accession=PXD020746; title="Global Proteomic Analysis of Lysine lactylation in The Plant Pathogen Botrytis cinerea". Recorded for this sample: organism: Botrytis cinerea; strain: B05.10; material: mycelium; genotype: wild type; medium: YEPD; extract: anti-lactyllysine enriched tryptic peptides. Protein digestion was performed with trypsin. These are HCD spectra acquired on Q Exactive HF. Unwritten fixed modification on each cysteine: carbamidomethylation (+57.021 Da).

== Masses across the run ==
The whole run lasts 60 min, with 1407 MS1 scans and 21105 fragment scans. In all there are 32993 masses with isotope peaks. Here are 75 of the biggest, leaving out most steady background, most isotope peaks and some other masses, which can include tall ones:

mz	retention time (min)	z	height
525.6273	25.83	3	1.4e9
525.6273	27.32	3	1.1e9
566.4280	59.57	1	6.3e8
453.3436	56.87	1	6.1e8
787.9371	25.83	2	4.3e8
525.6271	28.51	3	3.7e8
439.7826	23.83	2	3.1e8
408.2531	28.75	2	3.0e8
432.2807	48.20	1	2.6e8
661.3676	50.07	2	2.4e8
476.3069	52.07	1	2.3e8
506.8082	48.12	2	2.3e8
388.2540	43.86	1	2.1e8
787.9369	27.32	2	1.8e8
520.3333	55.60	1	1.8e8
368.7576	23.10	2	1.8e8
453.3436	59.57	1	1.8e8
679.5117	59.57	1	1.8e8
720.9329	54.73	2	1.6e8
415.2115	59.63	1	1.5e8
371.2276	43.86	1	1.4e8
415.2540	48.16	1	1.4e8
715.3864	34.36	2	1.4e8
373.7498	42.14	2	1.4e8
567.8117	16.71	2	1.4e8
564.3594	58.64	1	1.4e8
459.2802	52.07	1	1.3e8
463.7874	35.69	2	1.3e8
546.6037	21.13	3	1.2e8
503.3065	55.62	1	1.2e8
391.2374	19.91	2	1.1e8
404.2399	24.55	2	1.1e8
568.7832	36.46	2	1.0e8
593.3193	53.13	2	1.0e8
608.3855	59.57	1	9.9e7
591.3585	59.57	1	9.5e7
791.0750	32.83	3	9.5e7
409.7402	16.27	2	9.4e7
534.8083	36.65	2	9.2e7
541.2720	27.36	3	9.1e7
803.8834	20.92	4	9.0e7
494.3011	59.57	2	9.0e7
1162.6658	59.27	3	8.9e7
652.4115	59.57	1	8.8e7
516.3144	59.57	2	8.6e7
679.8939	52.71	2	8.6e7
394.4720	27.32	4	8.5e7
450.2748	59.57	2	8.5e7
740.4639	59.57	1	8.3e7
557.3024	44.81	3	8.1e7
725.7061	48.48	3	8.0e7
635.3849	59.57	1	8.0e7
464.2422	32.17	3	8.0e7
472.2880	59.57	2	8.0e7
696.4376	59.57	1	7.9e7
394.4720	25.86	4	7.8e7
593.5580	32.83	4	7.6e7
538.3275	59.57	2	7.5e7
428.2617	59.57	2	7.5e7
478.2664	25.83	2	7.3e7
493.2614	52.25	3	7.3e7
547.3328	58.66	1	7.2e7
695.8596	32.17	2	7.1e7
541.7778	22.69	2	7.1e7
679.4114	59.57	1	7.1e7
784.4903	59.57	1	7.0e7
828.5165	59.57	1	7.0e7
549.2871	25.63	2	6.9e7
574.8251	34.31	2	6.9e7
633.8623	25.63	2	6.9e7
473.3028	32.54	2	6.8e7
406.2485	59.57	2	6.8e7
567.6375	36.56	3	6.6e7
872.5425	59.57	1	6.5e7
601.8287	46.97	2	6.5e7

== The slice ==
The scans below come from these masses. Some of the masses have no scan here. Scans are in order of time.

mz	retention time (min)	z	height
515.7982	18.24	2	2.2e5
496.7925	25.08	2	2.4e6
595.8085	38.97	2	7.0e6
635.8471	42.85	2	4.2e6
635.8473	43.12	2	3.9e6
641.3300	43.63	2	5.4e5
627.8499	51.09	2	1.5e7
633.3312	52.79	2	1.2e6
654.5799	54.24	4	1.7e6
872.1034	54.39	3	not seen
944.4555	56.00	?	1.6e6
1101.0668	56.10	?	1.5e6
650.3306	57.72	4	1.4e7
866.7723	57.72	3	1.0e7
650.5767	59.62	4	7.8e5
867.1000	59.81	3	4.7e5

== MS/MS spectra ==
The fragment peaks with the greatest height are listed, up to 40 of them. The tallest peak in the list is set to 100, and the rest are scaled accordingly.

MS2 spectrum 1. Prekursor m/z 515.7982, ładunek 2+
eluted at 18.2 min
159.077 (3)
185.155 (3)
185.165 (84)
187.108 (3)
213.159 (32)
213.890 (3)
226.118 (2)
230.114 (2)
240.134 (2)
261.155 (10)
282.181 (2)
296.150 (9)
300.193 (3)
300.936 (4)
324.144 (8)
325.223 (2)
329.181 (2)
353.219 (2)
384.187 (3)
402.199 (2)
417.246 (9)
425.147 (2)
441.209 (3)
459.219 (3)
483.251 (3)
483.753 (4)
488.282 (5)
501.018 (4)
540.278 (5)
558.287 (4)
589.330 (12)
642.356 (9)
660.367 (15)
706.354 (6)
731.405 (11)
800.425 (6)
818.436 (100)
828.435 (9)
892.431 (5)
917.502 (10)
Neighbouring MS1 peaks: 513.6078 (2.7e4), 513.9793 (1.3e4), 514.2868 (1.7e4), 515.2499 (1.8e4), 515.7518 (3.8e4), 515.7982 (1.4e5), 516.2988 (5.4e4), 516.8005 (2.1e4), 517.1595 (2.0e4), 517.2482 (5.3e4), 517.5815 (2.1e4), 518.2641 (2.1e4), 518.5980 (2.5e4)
Shortlist:
1) IVSAATAGVNK | very high
Peaks accounted for: 159.077 int. SA | 185.165 a2 | 187.108 int. VS | 213.159 b2 | 230.114 int. SAA | 261.155 y2 | 282.181 b3-H2O | 300.193 b3 | 329.181 int. VSAA | 353.219 b4-H2O | 417.246 y4 | 488.282 y5 | 589.330 y6 | 642.356 y7-H2O | 660.367 y7 | 731.405 y8 | 800.425 y9-H2O | 818.436 y9 | 917.502 y10

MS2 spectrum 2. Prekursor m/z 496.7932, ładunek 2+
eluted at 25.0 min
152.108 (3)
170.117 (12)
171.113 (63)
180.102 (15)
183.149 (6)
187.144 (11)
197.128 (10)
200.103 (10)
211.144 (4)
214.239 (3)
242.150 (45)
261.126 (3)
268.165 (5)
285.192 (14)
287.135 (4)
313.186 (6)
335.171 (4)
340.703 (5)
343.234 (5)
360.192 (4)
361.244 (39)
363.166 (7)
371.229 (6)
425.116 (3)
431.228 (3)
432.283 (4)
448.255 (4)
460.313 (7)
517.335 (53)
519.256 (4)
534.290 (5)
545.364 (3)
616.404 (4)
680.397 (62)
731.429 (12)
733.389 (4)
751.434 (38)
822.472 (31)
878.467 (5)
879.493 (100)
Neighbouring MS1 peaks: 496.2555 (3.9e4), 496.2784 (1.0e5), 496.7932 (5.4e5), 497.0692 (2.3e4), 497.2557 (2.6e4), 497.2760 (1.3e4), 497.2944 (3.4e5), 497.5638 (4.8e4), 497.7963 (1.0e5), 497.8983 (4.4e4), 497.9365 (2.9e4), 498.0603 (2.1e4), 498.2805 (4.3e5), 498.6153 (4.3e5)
Shortlist:
1) IGAAYGVK(hib)K | moderate
2) IGAAYGVKK(hib) | very low
Positional isomers that this scan does not fully resolve.
Fragments explained for the first candidate: 171.113 b2 | 200.103 int. GAA | 242.150 b3 | 285.192 a4 | 313.186 b4 | 340.703 y5^2 | 343.234 y2-H2O | 361.244 y2 | 363.166 int. GAAY | 371.229 int. GVK(hib) | 460.313 y3 | 517.335 y4 | 534.290 int. YGVK(hib) | 680.397 y5 | 751.434 y6 | 822.472 y7 | 879.493 y8

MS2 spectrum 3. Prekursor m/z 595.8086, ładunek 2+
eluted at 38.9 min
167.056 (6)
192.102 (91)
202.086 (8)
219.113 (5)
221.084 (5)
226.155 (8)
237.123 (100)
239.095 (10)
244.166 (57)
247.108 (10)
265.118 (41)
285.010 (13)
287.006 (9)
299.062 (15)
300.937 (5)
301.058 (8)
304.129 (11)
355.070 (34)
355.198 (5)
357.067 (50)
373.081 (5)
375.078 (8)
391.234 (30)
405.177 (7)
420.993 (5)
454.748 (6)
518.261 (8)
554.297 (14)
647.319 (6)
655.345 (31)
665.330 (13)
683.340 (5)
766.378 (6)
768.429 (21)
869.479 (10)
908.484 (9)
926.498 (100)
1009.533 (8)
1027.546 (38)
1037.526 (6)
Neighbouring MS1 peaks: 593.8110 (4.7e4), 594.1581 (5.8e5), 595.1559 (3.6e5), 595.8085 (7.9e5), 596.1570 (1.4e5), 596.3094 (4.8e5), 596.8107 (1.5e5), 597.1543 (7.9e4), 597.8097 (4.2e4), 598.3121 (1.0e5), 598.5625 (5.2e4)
Shortlist:
1) YTGTLTYFPK | very high
Peaks accounted for: 226.155 y2-H2O | 237.123 a2 | 244.166 y2 | 247.108 b2-H2O | 265.118 b2 | 304.129 b3-H2O | 391.234 y3 | 405.177 b4-H2O | 454.748 y8-H2O^2 | 518.261 b5-H2O | 554.297 y4 | 655.345 y5 | 768.429 y6 | 869.479 y7 | 908.484 y8-H2O | 926.498 y8 | 1009.533 y9-H2O | 1027.546 y9

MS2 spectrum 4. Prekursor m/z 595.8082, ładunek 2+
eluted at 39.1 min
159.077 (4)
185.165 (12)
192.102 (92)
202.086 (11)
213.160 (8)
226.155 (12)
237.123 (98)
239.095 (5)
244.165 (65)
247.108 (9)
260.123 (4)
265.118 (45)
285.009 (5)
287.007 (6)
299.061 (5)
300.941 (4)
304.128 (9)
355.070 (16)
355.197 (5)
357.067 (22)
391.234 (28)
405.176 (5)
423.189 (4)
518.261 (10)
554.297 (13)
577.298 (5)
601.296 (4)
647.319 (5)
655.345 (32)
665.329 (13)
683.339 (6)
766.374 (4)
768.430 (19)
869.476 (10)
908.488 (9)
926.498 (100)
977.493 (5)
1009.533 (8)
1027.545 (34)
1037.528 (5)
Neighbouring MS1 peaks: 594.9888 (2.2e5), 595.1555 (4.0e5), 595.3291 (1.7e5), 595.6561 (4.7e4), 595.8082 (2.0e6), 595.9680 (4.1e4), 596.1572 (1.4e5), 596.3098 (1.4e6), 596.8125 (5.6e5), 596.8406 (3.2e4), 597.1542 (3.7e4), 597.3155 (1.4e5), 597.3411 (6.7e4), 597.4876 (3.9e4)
Same precursor as scan 3 and at about the same time. Recurring here: that scan's y2, y3, y4, y5, y6, y7, y8 and y9.
Shortlist:
1) YTGTLTYFPK | very high
Peaks accounted for: 159.077 int. TG | 226.155 y2-H2O | 237.123 a2 | 244.165 y2 | 247.108 b2-H2O | 260.123 int. TGT | 265.118 b2 | 304.128 b3-H2O | 391.234 y3 | 405.176 b4-H2O | 423.189 b4 | 518.261 b5-H2O | 554.297 y4 | 655.345 y5 | 768.430 y6 | 869.476 y7 | 908.488 y8-H2O | 926.498 y8 | 1009.533 y9-H2O | 1027.545 y9

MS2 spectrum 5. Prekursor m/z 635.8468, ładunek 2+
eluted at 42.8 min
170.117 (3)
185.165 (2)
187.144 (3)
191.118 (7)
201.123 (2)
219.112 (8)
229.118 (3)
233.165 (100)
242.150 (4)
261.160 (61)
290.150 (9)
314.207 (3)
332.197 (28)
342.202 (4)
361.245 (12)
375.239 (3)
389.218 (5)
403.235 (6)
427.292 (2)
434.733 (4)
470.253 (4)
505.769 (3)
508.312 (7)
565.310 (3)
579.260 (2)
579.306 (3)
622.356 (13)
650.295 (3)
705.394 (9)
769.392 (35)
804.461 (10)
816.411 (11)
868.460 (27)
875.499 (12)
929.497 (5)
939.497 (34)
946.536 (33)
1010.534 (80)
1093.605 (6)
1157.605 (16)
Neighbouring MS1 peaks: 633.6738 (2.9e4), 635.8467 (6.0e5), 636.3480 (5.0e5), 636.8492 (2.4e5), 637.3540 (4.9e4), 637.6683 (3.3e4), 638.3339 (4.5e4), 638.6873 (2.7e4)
Shortlist:
1) IFAAVM(ox)NFKK(hib) | low
2) IFAAVM(ox)NFK(hib)K | low
Positional isomers that this scan does not fully resolve.
Fragments explained for the first candidate: 191.118 int. FA-CO | 219.112 int. FA | 233.165 a2 | 242.150 int. AAV | 261.160 b2 | 290.150 int. FAA | 332.197 b3 | 361.245 y2 | 375.239 a4 | 389.218 int. FAAV | 403.235 b4 | 434.733 y6^2 | 470.253 y7^2 | 505.769 y8^2 | 508.312 y3 | 579.306 y9^2 | 622.356 y4 | 705.394 y5-CH4SO | 769.392 y5 | 804.461 y6-CH4SO | 868.460 y6 | 875.499 y7-CH4SO | 939.497 y7 | 946.536 y8-CH4SO | 1010.534 y8 | 1093.605 y9-CH4SO | 1157.605 y9

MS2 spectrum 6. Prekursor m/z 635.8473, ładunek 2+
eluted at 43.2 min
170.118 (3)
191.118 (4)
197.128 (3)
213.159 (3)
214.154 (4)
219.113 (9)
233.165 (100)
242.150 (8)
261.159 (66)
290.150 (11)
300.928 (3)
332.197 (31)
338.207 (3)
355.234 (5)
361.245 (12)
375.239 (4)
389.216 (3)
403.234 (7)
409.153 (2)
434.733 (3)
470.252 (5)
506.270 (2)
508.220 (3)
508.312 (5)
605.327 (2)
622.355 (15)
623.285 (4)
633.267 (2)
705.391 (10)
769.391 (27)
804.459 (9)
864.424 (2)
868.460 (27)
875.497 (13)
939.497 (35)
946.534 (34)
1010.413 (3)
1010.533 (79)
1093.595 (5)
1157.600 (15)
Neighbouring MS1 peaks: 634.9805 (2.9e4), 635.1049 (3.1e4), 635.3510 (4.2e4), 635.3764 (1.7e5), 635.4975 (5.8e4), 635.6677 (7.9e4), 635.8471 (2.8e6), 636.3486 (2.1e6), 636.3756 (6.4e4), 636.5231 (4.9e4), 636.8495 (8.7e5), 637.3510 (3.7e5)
Shortlist:
1) IFAAVM(ox)NFK(hib)K | moderate
2) IFAAVM(ox)NFKK(hib) | very low
Positional isomers that this scan does not fully resolve.
Fragments explained for the first candidate: 191.118 int. FA-CO | 219.113 int. FA | 233.165 a2 | 242.150 int. AAV | 261.159 b2 | 290.150 int. FAA | 332.197 b3 | 361.245 y2 | 375.239 a4 | 389.216 int. FAAV | 403.234 b4 | 409.153 int. M(ox)NF | 434.733 y6^2 | 470.252 y7^2 | 508.220 int. VM(ox)NF | 508.312 y3 | 605.327 y4-NH3 | 622.355 y4 | 623.285 int. M(ox)NFK(hib) | 705.391 y5-CH4SO | 769.391 y5 | 804.459 y6-CH4SO | 868.460 y6 | 875.497 y7-CH4SO | 939.497 y7 | 946.534 y8-CH4SO | 1010.533 y8 | 1157.600 y9

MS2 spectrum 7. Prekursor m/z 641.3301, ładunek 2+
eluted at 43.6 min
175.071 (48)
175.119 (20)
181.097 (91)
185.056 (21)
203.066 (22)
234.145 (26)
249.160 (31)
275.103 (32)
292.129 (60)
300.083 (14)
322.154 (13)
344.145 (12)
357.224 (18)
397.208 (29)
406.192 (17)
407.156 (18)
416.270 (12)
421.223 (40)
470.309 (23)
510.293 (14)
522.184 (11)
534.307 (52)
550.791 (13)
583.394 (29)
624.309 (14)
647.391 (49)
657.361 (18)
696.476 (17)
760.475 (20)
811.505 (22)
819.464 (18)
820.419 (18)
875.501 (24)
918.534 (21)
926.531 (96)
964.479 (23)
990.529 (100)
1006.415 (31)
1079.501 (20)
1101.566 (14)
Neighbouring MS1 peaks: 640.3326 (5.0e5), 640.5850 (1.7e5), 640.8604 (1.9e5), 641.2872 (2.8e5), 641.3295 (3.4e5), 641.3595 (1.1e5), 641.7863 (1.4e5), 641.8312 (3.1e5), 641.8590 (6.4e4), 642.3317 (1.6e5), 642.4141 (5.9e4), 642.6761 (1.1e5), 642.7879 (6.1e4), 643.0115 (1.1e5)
Shortlist:
1) YQDDLLIVM(ox)R | very high
Peaks accounted for: 175.119 y1 | 275.103 b2-NH3 | 292.129 b2 | 322.154 y2 | 344.145 int. DDL | 357.224 y3-CH4SO | 407.156 b3 | 421.223 y3 | 470.309 y4-CH4SO | 522.184 b4 | 534.307 y4 | 550.791 y9-H2O^2 | 583.394 y5-CH4SO | 647.391 y5 | 696.476 y6-CH4SO | 760.475 y6 | 811.505 y7-CH4SO | 875.501 y7 | 926.531 y8-CH4SO | 990.529 y8 | 1101.566 y9-NH3

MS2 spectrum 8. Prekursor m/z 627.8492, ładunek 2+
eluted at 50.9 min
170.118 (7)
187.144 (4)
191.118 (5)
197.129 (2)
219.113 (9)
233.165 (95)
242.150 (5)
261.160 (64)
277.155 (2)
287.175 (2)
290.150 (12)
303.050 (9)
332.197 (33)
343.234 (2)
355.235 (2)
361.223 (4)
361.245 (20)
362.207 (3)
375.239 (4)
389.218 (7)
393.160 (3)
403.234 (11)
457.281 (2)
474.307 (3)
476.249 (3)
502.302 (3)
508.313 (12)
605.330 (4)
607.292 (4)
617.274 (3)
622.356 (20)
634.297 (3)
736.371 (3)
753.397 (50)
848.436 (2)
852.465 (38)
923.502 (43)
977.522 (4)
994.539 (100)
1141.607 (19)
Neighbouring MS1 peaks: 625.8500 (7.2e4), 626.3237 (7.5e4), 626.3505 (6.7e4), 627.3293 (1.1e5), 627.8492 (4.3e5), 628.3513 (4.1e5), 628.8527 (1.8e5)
Shortlist:
1) IFAAVMNFK(hib)K | high
Peaks accounted for: 191.118 int. FA-CO | 219.113 int. FA | 233.165 a2 | 242.150 int. AAV | 261.160 b2 | 290.150 int. FAA | 332.197 b3 | 343.234 y2-H2O | 361.245 y2 | 362.207 int. FK(hib) | 375.239 a4 | 389.218 int. FAAV | 393.160 int. MNF | 403.234 b4 | 474.307 a5 | 476.249 int. NFK(hib) | 502.302 b5 | 508.313 y3 | 605.330 y4-NH3 | 607.292 int. MNFK(hib) | 622.356 y4 | 736.371 y5-NH3 | 753.397 y5 | 852.465 y6 | 923.502 y7 | 994.539 y8 | 1141.607 y9

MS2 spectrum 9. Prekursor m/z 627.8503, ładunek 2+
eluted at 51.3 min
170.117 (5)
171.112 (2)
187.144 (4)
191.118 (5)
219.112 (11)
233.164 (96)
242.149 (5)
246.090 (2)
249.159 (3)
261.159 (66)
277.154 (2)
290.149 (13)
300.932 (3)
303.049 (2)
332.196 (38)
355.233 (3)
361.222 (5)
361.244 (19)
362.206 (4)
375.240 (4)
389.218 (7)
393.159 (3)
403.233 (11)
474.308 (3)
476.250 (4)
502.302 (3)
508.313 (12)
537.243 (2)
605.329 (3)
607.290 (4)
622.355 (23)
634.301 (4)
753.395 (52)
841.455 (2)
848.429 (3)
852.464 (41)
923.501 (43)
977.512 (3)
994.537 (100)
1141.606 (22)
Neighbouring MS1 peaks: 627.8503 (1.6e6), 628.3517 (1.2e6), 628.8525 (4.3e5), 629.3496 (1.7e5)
Same precursor as scan 8 and at about the same time. Shared peaks include that scan's y2, y3, y4, y5, y6, y7, y8 and y9.
Shortlist:
1) IFAAVMNFK(hib)K | high
Peaks accounted for: 171.112 int. AV | 191.118 int. FA-CO | 219.112 int. FA | 233.164 a2 | 242.149 int. AAV | 246.090 int. MN | 261.159 b2 | 290.149 int. FAA | 332.196 b3 | 361.244 y2 | 362.206 int. FK(hib) | 375.240 a4 | 389.218 int. FAAV | 393.159 int. MNF | 403.233 b4 | 474.308 a5 | 476.250 int. NFK(hib) | 502.302 b5 | 508.313 y3 | 605.329 y4-NH3 | 607.290 int. MNFK(hib) | 622.355 y4 | 753.395 y5 | 852.464 y6 | 923.501 y7 | 977.512 y8-NH3 | 994.537 y8 | 1141.606 y9

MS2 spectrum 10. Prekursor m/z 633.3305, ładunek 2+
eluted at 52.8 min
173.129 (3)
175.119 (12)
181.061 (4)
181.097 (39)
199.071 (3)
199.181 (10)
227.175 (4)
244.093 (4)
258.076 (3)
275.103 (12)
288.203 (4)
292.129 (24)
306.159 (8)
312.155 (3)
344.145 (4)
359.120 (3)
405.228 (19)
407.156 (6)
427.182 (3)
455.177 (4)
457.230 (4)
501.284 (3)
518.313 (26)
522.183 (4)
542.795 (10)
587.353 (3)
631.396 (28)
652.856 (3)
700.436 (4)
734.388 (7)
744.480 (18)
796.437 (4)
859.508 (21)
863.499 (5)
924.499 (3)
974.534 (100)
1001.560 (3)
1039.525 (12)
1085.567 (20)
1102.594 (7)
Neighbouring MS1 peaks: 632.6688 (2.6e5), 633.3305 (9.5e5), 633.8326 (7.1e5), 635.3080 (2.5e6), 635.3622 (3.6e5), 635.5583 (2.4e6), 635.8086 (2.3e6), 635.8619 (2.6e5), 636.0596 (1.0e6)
Compared with scan 7, this peptide measures about 16.00 Da lighter. Recurring here: that scan's b2, b3, b4 and y1. Shifted by that mass: that scan's y2 to 306.159, y3 to 405.228, y4 to 518.313, y5 to 631.396, y6 to 744.480.
Shortlist:
1) YQDDLLIVMR | very high
Peaks accounted for: 175.119 y1 | 199.181 int. LL-CO | 227.175 int. LL | 244.093 int. QD | 275.103 b2-NH3 | 292.129 b2 | 306.159 y2 | 344.145 int. DDL | 359.120 int. QDD | 405.228 y3 | 407.156 b3 | 457.230 int. DDLL | 501.284 y4-NH3 | 518.313 y4 | 522.183 b4 | 542.795 y9-H2O^2 | 631.396 y5 | 744.480 y6 | 859.508 y7 | 974.534 y8 | 1085.567 y9-NH3 | 1102.594 y9

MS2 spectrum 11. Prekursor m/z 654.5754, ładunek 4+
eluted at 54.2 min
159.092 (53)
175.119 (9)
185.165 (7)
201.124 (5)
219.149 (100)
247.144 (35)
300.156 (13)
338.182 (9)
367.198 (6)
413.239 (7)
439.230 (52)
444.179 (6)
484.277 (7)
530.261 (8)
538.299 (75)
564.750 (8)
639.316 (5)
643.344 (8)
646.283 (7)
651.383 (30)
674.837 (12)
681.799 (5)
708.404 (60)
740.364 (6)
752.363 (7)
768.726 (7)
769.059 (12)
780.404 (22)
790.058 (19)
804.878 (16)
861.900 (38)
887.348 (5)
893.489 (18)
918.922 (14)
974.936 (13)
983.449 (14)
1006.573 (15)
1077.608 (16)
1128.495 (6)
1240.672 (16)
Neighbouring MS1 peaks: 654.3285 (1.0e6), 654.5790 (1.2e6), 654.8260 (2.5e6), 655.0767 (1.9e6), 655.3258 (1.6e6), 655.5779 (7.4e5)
Shortlist:
1) FVLSN(deam)GHACM(ox)LQYALLHLYGYK | high
Peaks accounted for: 219.149 a2 | 247.144 b2 | 367.198 y3 | 530.261 y4 | 643.344 y5 | 780.404 y6 | 861.900 b15^2 | 893.489 y7 | 1006.573 y8 | 1077.608 y9 | 1240.672 y10

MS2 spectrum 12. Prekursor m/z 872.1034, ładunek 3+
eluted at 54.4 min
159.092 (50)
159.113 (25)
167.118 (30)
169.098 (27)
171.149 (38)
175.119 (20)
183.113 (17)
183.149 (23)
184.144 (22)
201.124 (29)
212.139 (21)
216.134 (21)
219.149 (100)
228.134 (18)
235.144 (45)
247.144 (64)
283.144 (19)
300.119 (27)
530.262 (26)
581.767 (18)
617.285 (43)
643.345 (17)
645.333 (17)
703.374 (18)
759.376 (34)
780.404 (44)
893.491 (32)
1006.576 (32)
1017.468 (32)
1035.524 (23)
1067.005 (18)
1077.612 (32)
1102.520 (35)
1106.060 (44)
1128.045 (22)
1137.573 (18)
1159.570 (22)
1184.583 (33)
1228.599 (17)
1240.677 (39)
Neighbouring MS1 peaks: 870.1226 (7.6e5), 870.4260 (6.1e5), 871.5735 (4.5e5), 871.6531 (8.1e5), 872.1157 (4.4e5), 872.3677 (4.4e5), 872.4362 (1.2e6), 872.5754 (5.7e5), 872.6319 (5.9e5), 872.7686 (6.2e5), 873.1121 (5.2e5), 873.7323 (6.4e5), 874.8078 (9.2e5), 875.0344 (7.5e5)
Against scan 11, the neutral mass is about 0.98 Da lighter. The peaks in common include scan 11's b2, y4, y5, y6, y7, y8, y9 and y10.
Shortlist:
1) FVLSNGHACM(ox)LQYALLHLYGYK | high
Peaks accounted for: 219.149 a2 | 247.144 b2 | 530.262 y4 | 643.345 y5 | 780.404 y6 | 893.491 y7 | 1006.576 y8 | 1077.612 y9 | 1128.045 y19^2 | 1184.583 y20^2 | 1240.677 y10

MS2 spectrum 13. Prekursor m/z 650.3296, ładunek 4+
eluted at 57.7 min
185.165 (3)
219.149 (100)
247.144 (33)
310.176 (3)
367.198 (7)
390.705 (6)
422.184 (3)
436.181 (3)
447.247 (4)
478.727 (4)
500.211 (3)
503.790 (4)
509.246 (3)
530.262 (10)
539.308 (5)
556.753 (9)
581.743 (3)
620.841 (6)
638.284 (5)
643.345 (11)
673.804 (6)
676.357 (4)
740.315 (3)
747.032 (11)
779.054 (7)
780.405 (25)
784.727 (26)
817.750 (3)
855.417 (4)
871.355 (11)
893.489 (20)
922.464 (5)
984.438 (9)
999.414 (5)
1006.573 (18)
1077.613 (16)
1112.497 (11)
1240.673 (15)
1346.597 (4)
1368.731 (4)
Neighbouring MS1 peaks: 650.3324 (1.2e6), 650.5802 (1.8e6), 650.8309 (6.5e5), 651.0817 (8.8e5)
Against scan 12, this peptide measures about 16.00 Da lighter. Shared peaks include that scan's b2, y4, y5, y6, y7, y8, y9 and y10.
Shortlist:
1) FVLSNGHACMLQYALLHLYGYK | very high
Peaks accounted for: 219.149 a2 | 247.144 b2 | 310.176 y2 | 367.198 y3 | 390.705 y6^2 | 447.247 y7^2 | 503.790 y8^2 | 530.262 y4 | 539.308 y9^2 | 620.841 y10^2 | 643.345 y5 | 676.357 y11-NH3^2 | 747.032 y19^3 | 780.405 y6 | 784.727 y20^3 | 817.750 y21^3 | 893.489 y7 | 922.464 y15^2 | 1006.573 y8 | 1077.613 y9 | 1240.673 y10 | 1368.731 y11

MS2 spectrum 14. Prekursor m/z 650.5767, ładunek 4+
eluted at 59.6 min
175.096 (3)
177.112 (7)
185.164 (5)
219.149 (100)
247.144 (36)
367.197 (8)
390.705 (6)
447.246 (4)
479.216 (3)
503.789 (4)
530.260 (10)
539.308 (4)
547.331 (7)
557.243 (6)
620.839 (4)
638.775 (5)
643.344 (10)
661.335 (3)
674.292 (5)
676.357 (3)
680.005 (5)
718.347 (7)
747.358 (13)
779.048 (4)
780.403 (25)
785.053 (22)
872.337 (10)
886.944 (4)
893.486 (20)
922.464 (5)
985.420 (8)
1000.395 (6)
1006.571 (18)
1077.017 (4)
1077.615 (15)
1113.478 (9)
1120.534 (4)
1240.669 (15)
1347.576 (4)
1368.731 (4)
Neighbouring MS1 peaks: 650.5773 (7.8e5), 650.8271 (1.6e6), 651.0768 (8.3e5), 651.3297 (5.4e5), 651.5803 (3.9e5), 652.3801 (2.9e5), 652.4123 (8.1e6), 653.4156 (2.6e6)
Against scan 13, this peptide measures about 0.99 Da heavier. Shared peaks include scan 13's y8, y8^2, y9, y9^2, y10, y10^2, y11 and y15^2. Moved by the same mass, divided by the ion's charge: scan 13's y19^3 to 747.358, y20^3 to 785.053.
Shortlist:
1) FVLSN(deam)GHACMLQYALLHLYGYK | high
Peaks accounted for: 219.149 a2 | 247.144 b2 | 367.197 y3 | 390.705 y6^2 | 447.246 y7^2 | 503.789 y8^2 | 530.260 y4 | 539.308 y9^2 | 620.839 y10^2 | 643.344 y5 | 676.357 y11-NH3^2 | 680.005 y17^3 | 718.347 y18^3 | 747.358 y19^3 | 780.403 y6 | 785.053 y20^3 | 886.944 y14^2 | 893.486 y7 | 922.464 y15^2 | 1006.571 y8 | 1077.017 y18^2 | 1077.615 y9 | 1120.534 y19^2 | 1240.669 y10 | 1368.731 y11

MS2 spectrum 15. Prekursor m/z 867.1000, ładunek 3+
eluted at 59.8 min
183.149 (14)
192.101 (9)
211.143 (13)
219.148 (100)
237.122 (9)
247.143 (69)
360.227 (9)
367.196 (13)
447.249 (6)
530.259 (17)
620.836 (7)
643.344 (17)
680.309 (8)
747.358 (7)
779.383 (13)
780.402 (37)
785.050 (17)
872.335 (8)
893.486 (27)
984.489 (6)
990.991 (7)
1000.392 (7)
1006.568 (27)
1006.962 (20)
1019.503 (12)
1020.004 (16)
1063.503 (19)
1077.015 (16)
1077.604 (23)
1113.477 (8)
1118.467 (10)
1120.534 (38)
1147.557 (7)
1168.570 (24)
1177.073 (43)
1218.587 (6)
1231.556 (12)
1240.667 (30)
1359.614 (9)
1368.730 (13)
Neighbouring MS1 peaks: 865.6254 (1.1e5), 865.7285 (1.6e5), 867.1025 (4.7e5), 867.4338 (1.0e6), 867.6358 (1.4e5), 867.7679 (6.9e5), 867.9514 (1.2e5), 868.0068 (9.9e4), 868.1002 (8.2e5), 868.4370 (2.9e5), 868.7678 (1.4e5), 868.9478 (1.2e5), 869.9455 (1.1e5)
The same neutral mass as scan 14, in a different charge state and at about the same time. The peaks in common include scan 14's y9, y10, y10^2, y11, y18^2, y19^2, y19^3 and y20^3.
Shortlist:
1) FVLSN(deam)GHACMLQYALLHLYGYK | very high
Peaks accounted for: 219.148 a2 | 247.143 b2 | 360.227 b3 | 367.196 y3 | 447.249 y7^2 | 530.259 y4 | 620.836 y10^2 | 643.344 y5 | 680.309 b12^2 | 747.358 y19^3 | 780.402 y6 | 785.050 y20^3 | 893.486 y7 | 990.991 y16^2 | 1006.568 y8 | 1019.503 y17^2 | 1020.004 y17^2 13C | 1077.015 y18^2 | 1077.604 y9 | 1118.467 b10 | 1120.534 y19^2 | 1168.570 y20-NH3^2 | 1177.073 y20^2 | 1231.556 b11 | 1240.667 y10 | 1359.614 b12 | 1368.730 y11

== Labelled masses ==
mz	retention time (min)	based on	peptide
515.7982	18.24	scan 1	IVSAATAGVNK
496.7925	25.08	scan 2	IGAAYGVK(hib)K (site uncertain)
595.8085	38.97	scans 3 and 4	YTGTLTYFPK
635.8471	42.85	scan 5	IFAAVM(ox)NFKK(hib) (site uncertain)
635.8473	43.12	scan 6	IFAAVM(ox)NFK(hib)K (site uncertain)
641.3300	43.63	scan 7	YQDDLLIVM(ox)R
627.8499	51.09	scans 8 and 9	IFAAVMNFK(hib)K
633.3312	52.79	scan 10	YQDDLLIVMR
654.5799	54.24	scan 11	FVLSN(deam)GHACM(ox)LQYALLHLYGYK
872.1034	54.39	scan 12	FVLSNGHACM(ox)LQYALLHLYGYK
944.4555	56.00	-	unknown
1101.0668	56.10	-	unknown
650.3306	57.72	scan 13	FVLSNGHACMLQYALLHLYGYK
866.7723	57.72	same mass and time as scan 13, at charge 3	FVLSNGHACMLQYALLHLYGYK
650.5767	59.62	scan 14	FVLSN(deam)GHACMLQYALLHLYGYK
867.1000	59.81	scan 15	FVLSN(deam)GHACMLQYALLHLYGYK